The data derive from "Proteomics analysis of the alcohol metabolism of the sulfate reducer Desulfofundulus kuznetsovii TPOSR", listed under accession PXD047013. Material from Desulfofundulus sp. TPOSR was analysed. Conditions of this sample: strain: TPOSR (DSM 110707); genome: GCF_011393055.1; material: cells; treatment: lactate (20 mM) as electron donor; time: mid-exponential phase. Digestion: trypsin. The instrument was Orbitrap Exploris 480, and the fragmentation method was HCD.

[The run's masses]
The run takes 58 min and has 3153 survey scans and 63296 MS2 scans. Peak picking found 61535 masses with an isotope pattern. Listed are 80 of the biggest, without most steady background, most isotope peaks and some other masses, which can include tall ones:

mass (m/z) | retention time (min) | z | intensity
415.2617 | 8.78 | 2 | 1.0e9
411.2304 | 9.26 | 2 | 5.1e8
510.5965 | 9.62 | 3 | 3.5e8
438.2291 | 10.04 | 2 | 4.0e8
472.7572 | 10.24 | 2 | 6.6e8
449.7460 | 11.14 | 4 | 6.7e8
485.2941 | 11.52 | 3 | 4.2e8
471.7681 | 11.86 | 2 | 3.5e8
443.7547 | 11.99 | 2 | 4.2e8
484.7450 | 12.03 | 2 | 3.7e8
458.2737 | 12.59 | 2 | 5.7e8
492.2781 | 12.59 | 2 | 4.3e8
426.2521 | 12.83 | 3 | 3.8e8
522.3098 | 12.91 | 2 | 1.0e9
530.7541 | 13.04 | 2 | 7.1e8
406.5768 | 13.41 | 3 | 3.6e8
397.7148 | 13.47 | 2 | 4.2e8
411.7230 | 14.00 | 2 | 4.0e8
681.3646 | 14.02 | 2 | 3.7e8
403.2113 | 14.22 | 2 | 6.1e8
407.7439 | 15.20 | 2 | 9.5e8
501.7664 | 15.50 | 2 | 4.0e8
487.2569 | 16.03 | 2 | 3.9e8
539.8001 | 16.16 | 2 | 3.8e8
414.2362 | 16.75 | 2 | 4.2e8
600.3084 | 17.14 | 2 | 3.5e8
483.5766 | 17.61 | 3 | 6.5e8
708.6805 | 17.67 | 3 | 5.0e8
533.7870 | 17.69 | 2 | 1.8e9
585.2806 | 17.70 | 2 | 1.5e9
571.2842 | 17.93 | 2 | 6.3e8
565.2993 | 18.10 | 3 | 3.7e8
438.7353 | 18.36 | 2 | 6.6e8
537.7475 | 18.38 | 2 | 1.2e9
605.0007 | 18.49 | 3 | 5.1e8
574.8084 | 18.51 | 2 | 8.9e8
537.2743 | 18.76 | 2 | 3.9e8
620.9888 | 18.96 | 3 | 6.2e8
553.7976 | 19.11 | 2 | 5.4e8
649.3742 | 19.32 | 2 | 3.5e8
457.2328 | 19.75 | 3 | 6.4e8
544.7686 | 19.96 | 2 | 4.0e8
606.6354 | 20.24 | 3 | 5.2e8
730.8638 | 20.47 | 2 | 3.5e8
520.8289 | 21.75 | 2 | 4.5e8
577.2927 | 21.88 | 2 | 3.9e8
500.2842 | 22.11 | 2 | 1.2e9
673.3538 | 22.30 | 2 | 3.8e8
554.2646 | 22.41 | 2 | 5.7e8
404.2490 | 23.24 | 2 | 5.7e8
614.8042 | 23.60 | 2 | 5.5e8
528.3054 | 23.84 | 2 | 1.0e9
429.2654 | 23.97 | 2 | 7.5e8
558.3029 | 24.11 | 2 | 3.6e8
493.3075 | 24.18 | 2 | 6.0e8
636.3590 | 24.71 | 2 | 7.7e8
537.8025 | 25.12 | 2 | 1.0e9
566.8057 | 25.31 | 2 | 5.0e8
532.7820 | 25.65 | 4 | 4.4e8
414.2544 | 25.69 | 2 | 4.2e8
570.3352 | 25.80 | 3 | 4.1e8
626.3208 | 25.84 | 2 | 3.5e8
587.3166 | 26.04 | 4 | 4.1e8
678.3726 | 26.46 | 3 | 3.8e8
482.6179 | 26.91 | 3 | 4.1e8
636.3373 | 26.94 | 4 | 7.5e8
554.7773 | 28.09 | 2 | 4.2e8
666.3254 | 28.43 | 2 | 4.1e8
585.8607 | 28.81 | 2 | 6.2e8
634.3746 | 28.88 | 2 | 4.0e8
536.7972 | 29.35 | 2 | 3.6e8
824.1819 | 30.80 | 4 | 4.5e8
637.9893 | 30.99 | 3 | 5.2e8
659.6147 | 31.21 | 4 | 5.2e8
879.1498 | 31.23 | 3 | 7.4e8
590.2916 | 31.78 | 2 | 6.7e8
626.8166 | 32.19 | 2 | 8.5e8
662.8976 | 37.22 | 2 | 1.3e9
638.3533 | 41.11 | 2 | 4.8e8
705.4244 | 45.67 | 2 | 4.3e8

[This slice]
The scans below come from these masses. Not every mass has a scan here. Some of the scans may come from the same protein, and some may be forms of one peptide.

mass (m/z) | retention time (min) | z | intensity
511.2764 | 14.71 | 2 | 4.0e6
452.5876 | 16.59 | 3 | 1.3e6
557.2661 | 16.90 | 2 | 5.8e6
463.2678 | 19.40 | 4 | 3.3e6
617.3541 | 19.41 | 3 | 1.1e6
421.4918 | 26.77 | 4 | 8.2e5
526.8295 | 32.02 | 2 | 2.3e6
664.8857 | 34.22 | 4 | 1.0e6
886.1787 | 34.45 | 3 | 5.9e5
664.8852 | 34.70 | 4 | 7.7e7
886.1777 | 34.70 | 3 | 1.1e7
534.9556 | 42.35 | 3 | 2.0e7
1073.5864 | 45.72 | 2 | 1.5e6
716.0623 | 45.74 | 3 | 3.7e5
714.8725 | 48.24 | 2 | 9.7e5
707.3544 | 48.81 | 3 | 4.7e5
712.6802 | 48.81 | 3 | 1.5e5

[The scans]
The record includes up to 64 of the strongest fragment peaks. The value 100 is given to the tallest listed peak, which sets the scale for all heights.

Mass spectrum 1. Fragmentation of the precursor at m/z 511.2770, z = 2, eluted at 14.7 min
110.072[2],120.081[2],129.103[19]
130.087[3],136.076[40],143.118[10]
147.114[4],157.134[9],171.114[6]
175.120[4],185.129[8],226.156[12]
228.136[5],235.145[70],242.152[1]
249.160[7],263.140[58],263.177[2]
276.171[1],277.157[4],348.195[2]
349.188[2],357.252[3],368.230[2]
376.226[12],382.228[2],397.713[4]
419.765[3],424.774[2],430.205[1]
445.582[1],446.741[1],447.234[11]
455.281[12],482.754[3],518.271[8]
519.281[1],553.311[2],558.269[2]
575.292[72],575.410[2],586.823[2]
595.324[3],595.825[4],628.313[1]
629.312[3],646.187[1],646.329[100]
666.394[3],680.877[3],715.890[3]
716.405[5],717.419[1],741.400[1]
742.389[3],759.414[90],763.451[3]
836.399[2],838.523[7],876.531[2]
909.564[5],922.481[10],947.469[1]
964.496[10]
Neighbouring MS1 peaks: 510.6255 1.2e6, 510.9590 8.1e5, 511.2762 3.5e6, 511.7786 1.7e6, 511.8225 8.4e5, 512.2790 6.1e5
Peak assignments:
* 175.120 = y1 +R
* 276.171 = y2 +T
* 447.234 = y4 +GN
* 518.271 = y5 +A
* 575.292 = y6 +G
* 646.329 = y7 +A
* 759.414 = y8 +L
* 922.481 = y9 +Y
* 263.140 = b2 +VY
* 376.226 = b3 +L
* 430.205 = y4-NH3
* 558.269 = y6-NH3
* 628.313 = y7-H2O
* 741.400 = y8-H2O
* 742.389 = y8-NH3
* 235.145 = a2
* 157.134 = int LA-CO
* 185.129 = int LA
* 242.152 = int LAG
* 249.160 = int YL-CO
* 277.157 = int YL
* 348.195 = int YLA
* 136.076 = immonium Y
Proposed peptides:
1. VYLAGAGNTR [99%]
From: CoB--CoM heterodisulfide reductase subunit C (SAMN02745219_00974, A0A1M6DMA6, Desulfofundulus thermosubterraneus)

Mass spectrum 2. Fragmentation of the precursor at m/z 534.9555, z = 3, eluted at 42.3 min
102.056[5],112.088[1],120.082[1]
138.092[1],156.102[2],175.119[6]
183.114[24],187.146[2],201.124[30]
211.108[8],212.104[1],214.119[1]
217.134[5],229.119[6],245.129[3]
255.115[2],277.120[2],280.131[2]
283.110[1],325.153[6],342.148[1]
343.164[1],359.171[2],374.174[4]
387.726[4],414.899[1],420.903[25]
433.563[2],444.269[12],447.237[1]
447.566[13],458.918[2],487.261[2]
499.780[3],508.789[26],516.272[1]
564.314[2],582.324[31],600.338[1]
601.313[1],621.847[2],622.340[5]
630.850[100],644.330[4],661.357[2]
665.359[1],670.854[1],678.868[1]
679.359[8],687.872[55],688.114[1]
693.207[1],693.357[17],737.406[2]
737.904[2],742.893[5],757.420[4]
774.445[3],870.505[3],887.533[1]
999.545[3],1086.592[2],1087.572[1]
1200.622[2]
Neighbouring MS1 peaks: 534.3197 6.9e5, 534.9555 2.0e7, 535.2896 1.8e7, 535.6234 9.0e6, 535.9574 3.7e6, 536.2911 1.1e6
Peak assignments:
* 175.119 = y1 +R
* 661.357 = y5
* 774.445 = y6 +I
* 387.726 = y6^2
* 887.533 = y7 +I
* 444.269 = y7^2
* 508.789 = y8^2 +E
* 582.324 = y9^2 +F
* 630.850 = y10^2 +P
* 420.903 = y10^3
* 687.872 = y11^2 +N
* 458.918 = y11^3
* 737.406 = y12^2 +V
* 229.119 = b2 +EV
* 343.164 = b3 +N
* 516.272 = y4-NH3
* 644.330 = y5-NH3
* 757.420 = y6-NH3
* 870.505 = y7-NH3
* 999.545 = y8-NH3
* 499.780 = y8-H2O^2
* 621.847 = y10-H2O^2
* 622.340 = y10-NH3^2
* 678.868 = y11-H2O^2
* 679.359 = y11-NH3^2
* 211.108 = b2-H2O
* 325.153 = b3-H2O
* 102.056 = a1
* 201.124 = a2
* 212.104 = int NP
* 214.119 = int VN
* 217.134 = int PF-CO
* 245.129 = int PF
* 277.120 = int FE
* 359.171 = int NPF
* 374.174 = int PFE
* 487.261 = int PFEI
* 600.338 = int PFEII
* 112.088 = immonium R-NH3
* 120.082 = immonium F
* 737.904 = y12^2+i
Proposed peptides:
1. EVNPFEIIQAMRR [99%]
From: CoB--CoM heterodisulfide reductase subunit C (SAMN02745219_00974, A0A1M6DMA6, Desulfofundulus thermosubterraneus)

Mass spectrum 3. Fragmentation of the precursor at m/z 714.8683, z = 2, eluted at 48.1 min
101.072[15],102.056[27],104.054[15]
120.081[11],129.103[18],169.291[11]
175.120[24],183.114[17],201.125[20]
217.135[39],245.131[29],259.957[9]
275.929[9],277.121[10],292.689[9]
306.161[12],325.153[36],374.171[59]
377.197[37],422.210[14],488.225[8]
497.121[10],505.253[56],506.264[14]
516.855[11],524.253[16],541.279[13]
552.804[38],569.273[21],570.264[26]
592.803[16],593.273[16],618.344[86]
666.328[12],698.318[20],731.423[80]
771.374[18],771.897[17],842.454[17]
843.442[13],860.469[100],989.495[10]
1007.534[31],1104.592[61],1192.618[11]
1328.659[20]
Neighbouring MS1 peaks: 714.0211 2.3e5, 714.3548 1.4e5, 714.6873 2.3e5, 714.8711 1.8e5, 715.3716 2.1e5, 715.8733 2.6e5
Peak assignments:
* 175.120 = y1 +R
* 306.161 = y2 +M
* 377.197 = y3 +A
* 505.253 = y4 +Q
* 618.344 = y5 +I
* 731.423 = y6 +I
* 860.469 = y7 +E
* 1007.534 = y8 +F
* 1104.592 = y9 +P
* 552.804 = y9^2
* 325.153 = b3 +[Glu->pyro-Glu]-EVN
* 422.210 = b4 +P
* 569.273 = b5 +F
* 698.318 = b6 +E
* 488.225 = y4-NH3
* 842.454 = y7-H2O
* 843.442 = y7-NH3
* 183.114 = a2
* 541.279 = a5
* 217.135 = int PF-CO
* 245.131 = int PF
* 277.121 = int FE
* 374.171 = int PFE
* 101.072 = immonium Q
* 102.056 = immonium E
* 104.054 = immonium M
* 120.081 = immonium F
Proposed peptides:
1. [Glu->pyro-Glu]-EVNPFEIIQAMR [40%]
From: CoB--CoM heterodisulfide reductase subunit C (SAMN02745219_00974, A0A1M6DMA6, Desulfofundulus thermosubterraneus), if the peptide is right

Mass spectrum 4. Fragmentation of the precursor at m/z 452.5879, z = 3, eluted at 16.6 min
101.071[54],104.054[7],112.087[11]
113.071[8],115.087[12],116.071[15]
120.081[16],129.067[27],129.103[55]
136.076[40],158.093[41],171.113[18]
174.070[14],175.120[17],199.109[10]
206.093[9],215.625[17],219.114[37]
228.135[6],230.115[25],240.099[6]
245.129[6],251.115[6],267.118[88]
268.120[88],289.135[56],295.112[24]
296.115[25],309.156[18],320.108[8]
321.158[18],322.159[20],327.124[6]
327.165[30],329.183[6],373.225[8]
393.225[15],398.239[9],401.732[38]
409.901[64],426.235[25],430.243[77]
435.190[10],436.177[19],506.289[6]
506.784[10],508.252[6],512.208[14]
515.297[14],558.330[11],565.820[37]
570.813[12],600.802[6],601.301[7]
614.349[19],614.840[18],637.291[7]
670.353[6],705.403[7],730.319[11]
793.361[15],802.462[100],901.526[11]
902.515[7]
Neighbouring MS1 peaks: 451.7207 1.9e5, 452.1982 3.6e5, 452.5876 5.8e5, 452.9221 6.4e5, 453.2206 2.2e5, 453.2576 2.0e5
Peak assignments:
* 175.120 = y1 +R
* 430.243 = y4 +PTG
* 215.625 = y4^2
* 558.330 = y5 +K
* 705.403 = y6 +F
* 802.462 = y7 +P
* 401.732 = y7^2
* 901.526 = y8 +V
* 515.297 = y9^2 +Q
* 565.820 = y10^2 +T
* 614.349 = y11^2 +P
* 409.901 = y11^3
* 129.067 = b2 +GA
* 327.165 = b4 +PT
* 158.093 = y1-NH3
* 393.225 = y7-NH3^2
* 506.289 = y9-H2O^2
* 506.784 = y9-NH3^2
* 309.156 = b4-H2O
* 101.071 = a2
* 329.183 = int TQV
* 373.225 = int PFK
* 426.235 = int PTQV
* 670.353 = int PTQVPF
* 112.087 = immonium R-NH3
* 120.081 = immonium F
Proposed peptides:
1. GAPTQVPFKPTGR [99%]
From: CxxC-x17-CxxC domain-containing protein (SAMN02745219_00376, A0A1M6BB84, Desulfofundulus thermosubterraneus)

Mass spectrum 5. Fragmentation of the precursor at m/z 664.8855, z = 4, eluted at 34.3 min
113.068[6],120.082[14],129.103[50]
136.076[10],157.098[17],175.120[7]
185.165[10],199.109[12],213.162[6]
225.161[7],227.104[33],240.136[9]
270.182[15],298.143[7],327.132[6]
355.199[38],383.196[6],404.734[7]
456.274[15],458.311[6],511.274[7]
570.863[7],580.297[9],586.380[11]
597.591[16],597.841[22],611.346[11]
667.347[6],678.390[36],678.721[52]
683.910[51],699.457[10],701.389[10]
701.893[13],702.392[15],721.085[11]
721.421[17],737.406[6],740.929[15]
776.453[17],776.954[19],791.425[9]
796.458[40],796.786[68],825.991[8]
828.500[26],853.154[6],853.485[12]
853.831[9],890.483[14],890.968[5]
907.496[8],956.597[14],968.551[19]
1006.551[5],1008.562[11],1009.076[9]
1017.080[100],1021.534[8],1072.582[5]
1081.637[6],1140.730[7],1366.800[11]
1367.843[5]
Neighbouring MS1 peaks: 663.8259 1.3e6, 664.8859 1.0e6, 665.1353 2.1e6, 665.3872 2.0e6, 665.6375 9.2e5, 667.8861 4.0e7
Peak assignments: nothing assigned
Proposed peptides: no confident match

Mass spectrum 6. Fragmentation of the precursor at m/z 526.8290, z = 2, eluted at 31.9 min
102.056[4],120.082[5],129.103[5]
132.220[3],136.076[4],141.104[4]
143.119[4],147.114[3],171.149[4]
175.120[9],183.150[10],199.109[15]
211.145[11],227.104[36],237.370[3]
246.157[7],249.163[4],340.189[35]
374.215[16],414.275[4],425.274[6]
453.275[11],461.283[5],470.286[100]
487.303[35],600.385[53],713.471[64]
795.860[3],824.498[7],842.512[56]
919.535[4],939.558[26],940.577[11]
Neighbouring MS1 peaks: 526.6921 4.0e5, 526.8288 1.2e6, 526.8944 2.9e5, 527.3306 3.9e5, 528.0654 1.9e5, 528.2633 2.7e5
Peak assignments:
* 175.120 = y1 +R
* 246.157 = y2 +A
* 374.215 = y3 +Q
* 487.303 = y4 +L
* 600.385 = y5 +L
* 713.471 = y6 +L
* 842.512 = y7 +E
* 939.558 = y8 +P
* 470.286 = y8^2
* 211.145 = b2 +LP
* 340.189 = b3 +E
* 453.275 = b4 +L
* 824.498 = y7-H2O
* 461.283 = y8-H2O^2
* 183.150 = a2
* 199.109 = int PE-CO
* 227.104 = int PE
* 102.056 = immonium E
Proposed peptides:
1. LPELLLQAR [99%]
From: tRNA-2-methylthio-N(6)-dimethylallyladenosine synthase (miaB, A0A1M6BN26, Desulfofundulus thermosubterraneus)

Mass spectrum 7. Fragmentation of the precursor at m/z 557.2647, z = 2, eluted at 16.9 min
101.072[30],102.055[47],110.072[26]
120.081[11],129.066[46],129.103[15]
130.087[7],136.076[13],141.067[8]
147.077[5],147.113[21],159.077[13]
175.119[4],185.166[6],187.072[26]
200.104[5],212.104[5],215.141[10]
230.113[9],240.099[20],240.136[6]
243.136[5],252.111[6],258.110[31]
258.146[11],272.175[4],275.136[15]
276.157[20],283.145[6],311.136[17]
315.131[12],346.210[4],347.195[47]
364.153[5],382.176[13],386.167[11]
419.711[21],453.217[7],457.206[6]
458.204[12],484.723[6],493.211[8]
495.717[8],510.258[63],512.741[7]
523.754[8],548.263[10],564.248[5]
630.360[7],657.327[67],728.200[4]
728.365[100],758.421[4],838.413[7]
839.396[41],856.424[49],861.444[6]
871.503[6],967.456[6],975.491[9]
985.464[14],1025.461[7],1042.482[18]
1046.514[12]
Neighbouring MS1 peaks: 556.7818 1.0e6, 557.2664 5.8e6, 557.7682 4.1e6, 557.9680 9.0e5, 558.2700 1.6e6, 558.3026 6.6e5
Peak assignments:
* 147.113 = y1 +K
* 276.157 = y2 +E
* 347.195 = y3 +A
* 510.258 = y4 +Y
* 657.327 = y5 +F
* 728.365 = y6 +A
* 856.424 = y7 +Q
* 985.464 = y8 +E
* 1042.482 = y9 +G
* 129.066 = b2 +AG
* 258.110 = b3 +E
* 386.167 = b4 +Q
* 457.206 = b5 +A
* 129.103 = y1-H2O
* 130.087 = y1-NH3
* 258.146 = y2-H2O
* 838.413 = y7-H2O
* 839.396 = y7-NH3
* 419.711 = y7-H2O^2
* 967.456 = y8-H2O
* 484.723 = y8-NH3^2
* 1025.461 = y9-NH3
* 512.741 = y9-H2O^2
* 240.099 = b3-H2O
* 101.072 = a2
* 230.113 = a3
* 548.263 = prec-H2O^2
* 159.077 = int GE-CO
* 187.072 = int GE
* 200.104 = int QA
* 315.131 = int GEQ
* 364.153 = int YAE
* 382.176 = int AFY
* 453.217 = int AFYA
* 102.055 = immonium E
* 120.081 = immonium F
* 136.076 = immonium Y
Proposed peptides:
1. AGEQAFYAEK [99%]
From: CxxC-x17-CxxC domain-containing protein (SAMN02745219_00376, A0A1M6BB84, Desulfofundulus thermosubterraneus)

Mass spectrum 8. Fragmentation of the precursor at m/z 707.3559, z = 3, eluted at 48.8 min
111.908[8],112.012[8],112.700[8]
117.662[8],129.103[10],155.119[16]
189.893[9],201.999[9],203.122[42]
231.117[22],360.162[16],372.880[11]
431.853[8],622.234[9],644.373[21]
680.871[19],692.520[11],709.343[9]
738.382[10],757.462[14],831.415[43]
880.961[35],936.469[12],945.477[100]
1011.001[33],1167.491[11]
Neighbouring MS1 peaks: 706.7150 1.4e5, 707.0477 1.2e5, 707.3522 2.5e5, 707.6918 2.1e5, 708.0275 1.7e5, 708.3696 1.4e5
Peak assignments:
* 680.871 = y12^2
* 738.382 = y13^2 +D
* 831.415 = y14^2 +W
* 880.961 = y15^2 +V
* 945.477 = y16^2 +E
* 1011.001 = y17^2 +M
* 231.117 = b2 +VM
* 360.162 = b3 +E
* 1167.491 = b10
* 936.469 = y16-H2O^2
* 203.122 = a2
Proposed peptides:
1. VMEVWDQAGEIVENLPIR and a sodium ion in place of a proton (+21.982 Da), position not fixed by the fragments [40%]
From: tRNA-2-methylthio-N(6)-dimethylallyladenosine synthase (miaB, A0A1M6BN26, Desulfofundulus thermosubterraneus), if the peptide is right

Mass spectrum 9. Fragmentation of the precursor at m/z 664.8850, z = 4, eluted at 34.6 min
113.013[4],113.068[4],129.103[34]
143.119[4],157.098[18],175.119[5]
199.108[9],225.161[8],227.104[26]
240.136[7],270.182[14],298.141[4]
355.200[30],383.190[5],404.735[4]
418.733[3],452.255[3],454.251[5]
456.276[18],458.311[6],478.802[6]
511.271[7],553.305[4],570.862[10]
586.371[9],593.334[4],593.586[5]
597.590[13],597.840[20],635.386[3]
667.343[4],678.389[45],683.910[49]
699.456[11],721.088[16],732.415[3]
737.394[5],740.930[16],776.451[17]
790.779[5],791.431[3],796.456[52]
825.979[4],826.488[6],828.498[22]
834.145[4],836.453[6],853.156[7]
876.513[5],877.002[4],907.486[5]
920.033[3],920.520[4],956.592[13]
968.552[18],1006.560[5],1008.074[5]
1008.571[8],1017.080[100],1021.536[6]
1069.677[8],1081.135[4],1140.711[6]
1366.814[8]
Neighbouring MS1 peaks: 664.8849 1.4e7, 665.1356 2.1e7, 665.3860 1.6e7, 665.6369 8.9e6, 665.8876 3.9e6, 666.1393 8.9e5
Peak assignments: nothing assigned
Proposed peptides: not identified

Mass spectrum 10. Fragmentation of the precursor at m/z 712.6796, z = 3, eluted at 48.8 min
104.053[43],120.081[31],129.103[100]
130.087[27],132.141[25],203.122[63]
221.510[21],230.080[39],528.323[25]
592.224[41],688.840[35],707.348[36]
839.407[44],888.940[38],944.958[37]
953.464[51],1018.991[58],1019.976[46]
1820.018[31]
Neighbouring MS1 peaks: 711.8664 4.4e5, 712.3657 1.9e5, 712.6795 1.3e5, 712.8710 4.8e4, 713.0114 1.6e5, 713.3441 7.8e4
Peak assignments:
* 839.407 = y14^2
* 888.940 = y15^2 +V
* 953.464 = y16^2 +E
* 1018.991 = y17^2 +M
* 944.958 = y16-NH3^2
* 203.122 = a2
* 104.053 = immonium M
Proposed peptides:
1. VMEVWDQAGEIVENLPIR with a calcium ion in place of two protons (+37.947 Da); the site is not settled [25%]
From: tRNA-2-methylthio-N(6)-dimethylallyladenosine synthase (miaB, A0A1M6BN26, Desulfofundulus thermosubterraneus), if the peptide is right

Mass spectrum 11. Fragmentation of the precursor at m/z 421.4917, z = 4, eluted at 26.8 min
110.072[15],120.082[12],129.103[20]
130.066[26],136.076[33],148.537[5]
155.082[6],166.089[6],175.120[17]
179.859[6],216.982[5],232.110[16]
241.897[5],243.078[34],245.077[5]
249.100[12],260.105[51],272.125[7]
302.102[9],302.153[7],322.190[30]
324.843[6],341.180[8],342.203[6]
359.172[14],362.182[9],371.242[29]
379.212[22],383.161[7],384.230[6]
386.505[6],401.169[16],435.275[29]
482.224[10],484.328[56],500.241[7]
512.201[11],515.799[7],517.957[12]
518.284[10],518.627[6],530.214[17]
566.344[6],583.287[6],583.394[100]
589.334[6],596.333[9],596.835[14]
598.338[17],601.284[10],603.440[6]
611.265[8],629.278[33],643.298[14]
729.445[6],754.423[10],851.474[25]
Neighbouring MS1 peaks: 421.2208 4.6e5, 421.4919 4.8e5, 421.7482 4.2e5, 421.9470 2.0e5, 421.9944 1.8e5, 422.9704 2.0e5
Peak assignments:
* 175.120 = y1 +R
* 322.190 = y2 +F
* 435.275 = y3 +L
* 598.338 = y4 +Y
* 754.423 = y6 +GV
* 851.474 = y7 +P
* 596.333 = y10^2 +PDK
* 379.212 = b3 +LQH
* 362.182 = b3-NH3
* 110.072 = immonium H
* 120.082 = immonium F
* 136.076 = immonium Y
Proposed peptides:
1. LQHLPDKPGVYLFR [99%]
From: UvrABC system protein C (uvrC, A0A1M6C3B0, Desulfofundulus thermosubterraneus)

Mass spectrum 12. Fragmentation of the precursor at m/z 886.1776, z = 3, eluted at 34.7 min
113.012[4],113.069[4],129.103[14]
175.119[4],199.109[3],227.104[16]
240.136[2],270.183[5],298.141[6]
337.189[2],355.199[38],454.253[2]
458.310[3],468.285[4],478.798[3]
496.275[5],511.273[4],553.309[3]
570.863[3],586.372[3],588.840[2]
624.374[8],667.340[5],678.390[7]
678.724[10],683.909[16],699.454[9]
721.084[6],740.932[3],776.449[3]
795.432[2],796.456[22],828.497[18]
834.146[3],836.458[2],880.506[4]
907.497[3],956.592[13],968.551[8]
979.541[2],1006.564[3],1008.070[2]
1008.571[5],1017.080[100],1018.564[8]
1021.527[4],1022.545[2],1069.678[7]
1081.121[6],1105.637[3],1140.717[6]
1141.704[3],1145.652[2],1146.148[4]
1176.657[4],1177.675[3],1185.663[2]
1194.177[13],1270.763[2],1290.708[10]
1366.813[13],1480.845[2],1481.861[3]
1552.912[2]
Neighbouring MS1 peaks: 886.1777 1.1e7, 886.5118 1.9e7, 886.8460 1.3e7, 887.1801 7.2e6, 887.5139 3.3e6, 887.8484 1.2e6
Peak assignments: nothing assigned
Proposed peptides: no reliable match

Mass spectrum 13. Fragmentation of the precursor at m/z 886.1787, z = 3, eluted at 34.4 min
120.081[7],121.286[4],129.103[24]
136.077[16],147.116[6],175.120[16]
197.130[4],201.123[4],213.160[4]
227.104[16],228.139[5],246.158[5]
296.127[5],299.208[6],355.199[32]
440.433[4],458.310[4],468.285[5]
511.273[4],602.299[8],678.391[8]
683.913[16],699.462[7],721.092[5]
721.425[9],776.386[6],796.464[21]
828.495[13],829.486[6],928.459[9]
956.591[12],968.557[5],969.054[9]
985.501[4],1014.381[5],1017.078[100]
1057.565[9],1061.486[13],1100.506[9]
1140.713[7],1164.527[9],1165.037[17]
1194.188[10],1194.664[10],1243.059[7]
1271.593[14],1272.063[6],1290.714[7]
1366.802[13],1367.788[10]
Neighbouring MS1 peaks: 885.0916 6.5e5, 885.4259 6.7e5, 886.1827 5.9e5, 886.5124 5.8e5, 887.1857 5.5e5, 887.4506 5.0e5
Peak assignments: nothing assigned
Proposed peptides: no peptide assigned

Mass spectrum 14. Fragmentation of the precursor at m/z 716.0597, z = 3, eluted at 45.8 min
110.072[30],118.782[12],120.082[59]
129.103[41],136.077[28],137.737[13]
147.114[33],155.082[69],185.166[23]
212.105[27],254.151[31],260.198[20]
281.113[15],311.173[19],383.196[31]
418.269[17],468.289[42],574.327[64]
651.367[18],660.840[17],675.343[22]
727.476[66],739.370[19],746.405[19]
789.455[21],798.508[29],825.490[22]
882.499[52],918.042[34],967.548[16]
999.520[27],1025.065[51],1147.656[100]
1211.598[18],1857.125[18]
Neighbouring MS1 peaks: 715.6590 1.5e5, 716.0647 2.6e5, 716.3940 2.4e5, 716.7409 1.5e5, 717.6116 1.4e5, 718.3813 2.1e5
Peak assignments:
* 147.114 = y1 +K
* 260.198 = y2 +L
* 418.269 = y4 +SA
* 727.476 = y7 +PLV
* 798.508 = y8 +A
* 468.289 = y9^2 +H
* 1147.656 = y11 +PD
* 574.327 = y11^2
* 789.455 = y15^2
* 882.499 = y17^2 +GE
* 1025.065 = y20^2 +GVE
* 155.082 = b2 +PG
* 254.151 = b3 +V
* 383.196 = b4 +E
* 739.370 = b8
* 999.520 = b10 +FL
* 1211.598 = b12 +PD
* 129.103 = y1-H2O
* 110.072 = immonium H
* 120.082 = immonium F
Proposed peptides:
1. PGVEGELGFLPDHAPLVSALK [99%]
From: ATP synthase epsilon chain (atpC, A0A1M6HP96, Desulfofundulus thermosubterraneus)

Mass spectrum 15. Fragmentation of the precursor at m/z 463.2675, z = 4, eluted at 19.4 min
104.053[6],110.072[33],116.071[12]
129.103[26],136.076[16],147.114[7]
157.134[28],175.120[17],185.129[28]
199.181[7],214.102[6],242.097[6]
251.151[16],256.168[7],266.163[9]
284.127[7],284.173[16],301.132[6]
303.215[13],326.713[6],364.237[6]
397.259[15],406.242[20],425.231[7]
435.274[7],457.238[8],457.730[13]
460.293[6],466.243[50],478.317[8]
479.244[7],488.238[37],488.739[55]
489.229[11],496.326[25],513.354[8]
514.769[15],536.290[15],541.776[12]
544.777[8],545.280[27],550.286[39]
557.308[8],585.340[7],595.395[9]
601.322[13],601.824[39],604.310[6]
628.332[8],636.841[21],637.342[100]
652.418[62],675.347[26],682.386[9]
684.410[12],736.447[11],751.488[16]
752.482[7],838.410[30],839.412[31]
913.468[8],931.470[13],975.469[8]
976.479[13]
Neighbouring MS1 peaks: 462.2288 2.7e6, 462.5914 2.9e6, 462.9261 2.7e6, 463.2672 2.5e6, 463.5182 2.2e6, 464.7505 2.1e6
Peak assignments:
* 147.114 = y1 +K
* 284.173 = y2 +H
* 397.259 = y3 +L
* 496.326 = y4 +V
* 595.395 = y5 +V
* 652.418 = y6 +G
* 326.713 = y6^2
* 751.488 = y7 +V
* 460.293 = y9^2 +PA
* 129.103 = y1-H2O
* 266.163 = y2-H2O
* 478.317 = y4-H2O
* 110.072 = immonium H
Proposed peptides:
1. RTKEDAIDPAVGVVLHK picked at isotope +2 [99%]
From: Pyrimidine-nucleoside phosphorylase (GFC01_07255, A0A6N7ISH9, Desulfofundulus thermobenzoicus)

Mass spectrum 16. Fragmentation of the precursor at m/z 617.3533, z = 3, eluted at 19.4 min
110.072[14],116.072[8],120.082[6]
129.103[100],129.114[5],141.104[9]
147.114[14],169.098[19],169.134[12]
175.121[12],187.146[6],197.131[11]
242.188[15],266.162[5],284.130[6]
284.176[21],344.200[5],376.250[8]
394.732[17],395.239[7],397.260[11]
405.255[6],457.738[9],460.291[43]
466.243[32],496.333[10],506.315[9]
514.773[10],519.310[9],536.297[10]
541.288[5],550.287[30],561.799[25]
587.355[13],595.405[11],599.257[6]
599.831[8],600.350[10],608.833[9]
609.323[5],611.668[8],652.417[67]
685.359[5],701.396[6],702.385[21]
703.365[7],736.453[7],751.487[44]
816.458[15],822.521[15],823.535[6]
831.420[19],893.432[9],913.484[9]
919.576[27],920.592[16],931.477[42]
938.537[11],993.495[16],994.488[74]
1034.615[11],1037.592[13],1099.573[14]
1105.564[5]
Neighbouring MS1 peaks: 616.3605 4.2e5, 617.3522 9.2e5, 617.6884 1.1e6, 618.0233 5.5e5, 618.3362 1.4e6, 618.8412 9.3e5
Peak assignments:
* 147.114 = y1 +K
* 284.176 = y2 +H
* 397.260 = y3 +L
* 496.333 = y4 +V
* 595.405 = y5 +V
* 652.417 = y6 +G
* 751.487 = y7 +V
* 376.250 = y7^2
* 822.521 = y8 +A
* 919.576 = y9 +P
* 460.291 = y9^2
* 1034.615 = y10 +D
* 129.103 = y1-H2O
* 266.162 = y2-H2O
* 129.114 = a1
* 110.072 = immonium H
Proposed peptides:
1. RTKEDAIDPAVGVVLHK picked at isotope +2 [99%]
From: Pyrimidine-nucleoside phosphorylase (GFC01_07255, A0A6N7ISH9, Desulfofundulus thermobenzoicus)

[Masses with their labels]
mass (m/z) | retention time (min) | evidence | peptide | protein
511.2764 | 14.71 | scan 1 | VYLAGAGNTR | CoB--CoM heterodisulfide reductase subunit C (A0A1M6DMA6)
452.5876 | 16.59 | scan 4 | GAPTQVPFKPTGR | CxxC-x17-CxxC domain-containing protein (A0A1M6BB84)
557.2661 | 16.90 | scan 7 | AGEQAFYAEK | CxxC-x17-CxxC domain-containing protein (A0A1M6BB84)
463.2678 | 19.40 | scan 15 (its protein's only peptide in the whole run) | RTKEDAIDPAVGVVLHK picked at isotope +2 | Pyrimidine-nucleoside phosphorylase (A0A6N7ISH9) (rests on one peptide)
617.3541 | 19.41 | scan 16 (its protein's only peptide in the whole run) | RTKEDAIDPAVGVVLHK picked at isotope +2 | Pyrimidine-nucleoside phosphorylase (A0A6N7ISH9) (rests on one peptide)
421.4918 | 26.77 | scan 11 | LQHLPDKPGVYLFR | uvrC
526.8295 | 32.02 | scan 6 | LPELLLQAR | miaB
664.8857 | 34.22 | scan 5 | unknown | -
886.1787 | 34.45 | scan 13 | unknown | -
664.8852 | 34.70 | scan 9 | unknown | -
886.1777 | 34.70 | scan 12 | unknown | -
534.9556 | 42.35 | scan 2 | EVNPFEIIQAMRR | CoB--CoM heterodisulfide reductase subunit C (A0A1M6DMA6)
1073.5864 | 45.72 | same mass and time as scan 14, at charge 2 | PGVEGELGFLPDHAPLVSALK | atpC
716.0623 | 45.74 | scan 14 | PGVEGELGFLPDHAPLVSALK | atpC
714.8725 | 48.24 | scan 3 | [Glu->pyro-Glu]-EVNPFEIIQAMR (only a guess) | CoB--CoM heterodisulfide reductase subunit C (A0A1M6DMA6), if the peptide is right
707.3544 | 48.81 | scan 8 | VMEVWDQAGEIVENLPIR and a sodium ion in place of a proton (+21.982 Da), position not fixed by the fragments (only a guess) | miaB, if the peptide is right
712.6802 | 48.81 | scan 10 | VMEVWDQAGEIVENLPIR and a calcium ion in place of two protons (+37.947 Da), position not fixed by the fragments (only a guess) | miaB, if the peptide is right

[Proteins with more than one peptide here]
- Scans 1 and 2: 2 peptides of CoB--CoM heterodisulfide reductase subunit C (SAMN02745219_00974, A0A1M6DMA6, Desulfofundulus thermosubterraneus). These scans cover residues 93-105 and 131-140 of its 184 residues. Scan 3 may belong here too.
- Scans 4 and 7: 2 peptides of CxxC-x17-CxxC domain-containing protein (SAMN02745219_00376, A0A1M6BB84, Desulfofundulus thermosubterraneus). These scans cover residues 21-30 and 70-82 of its 100 residues.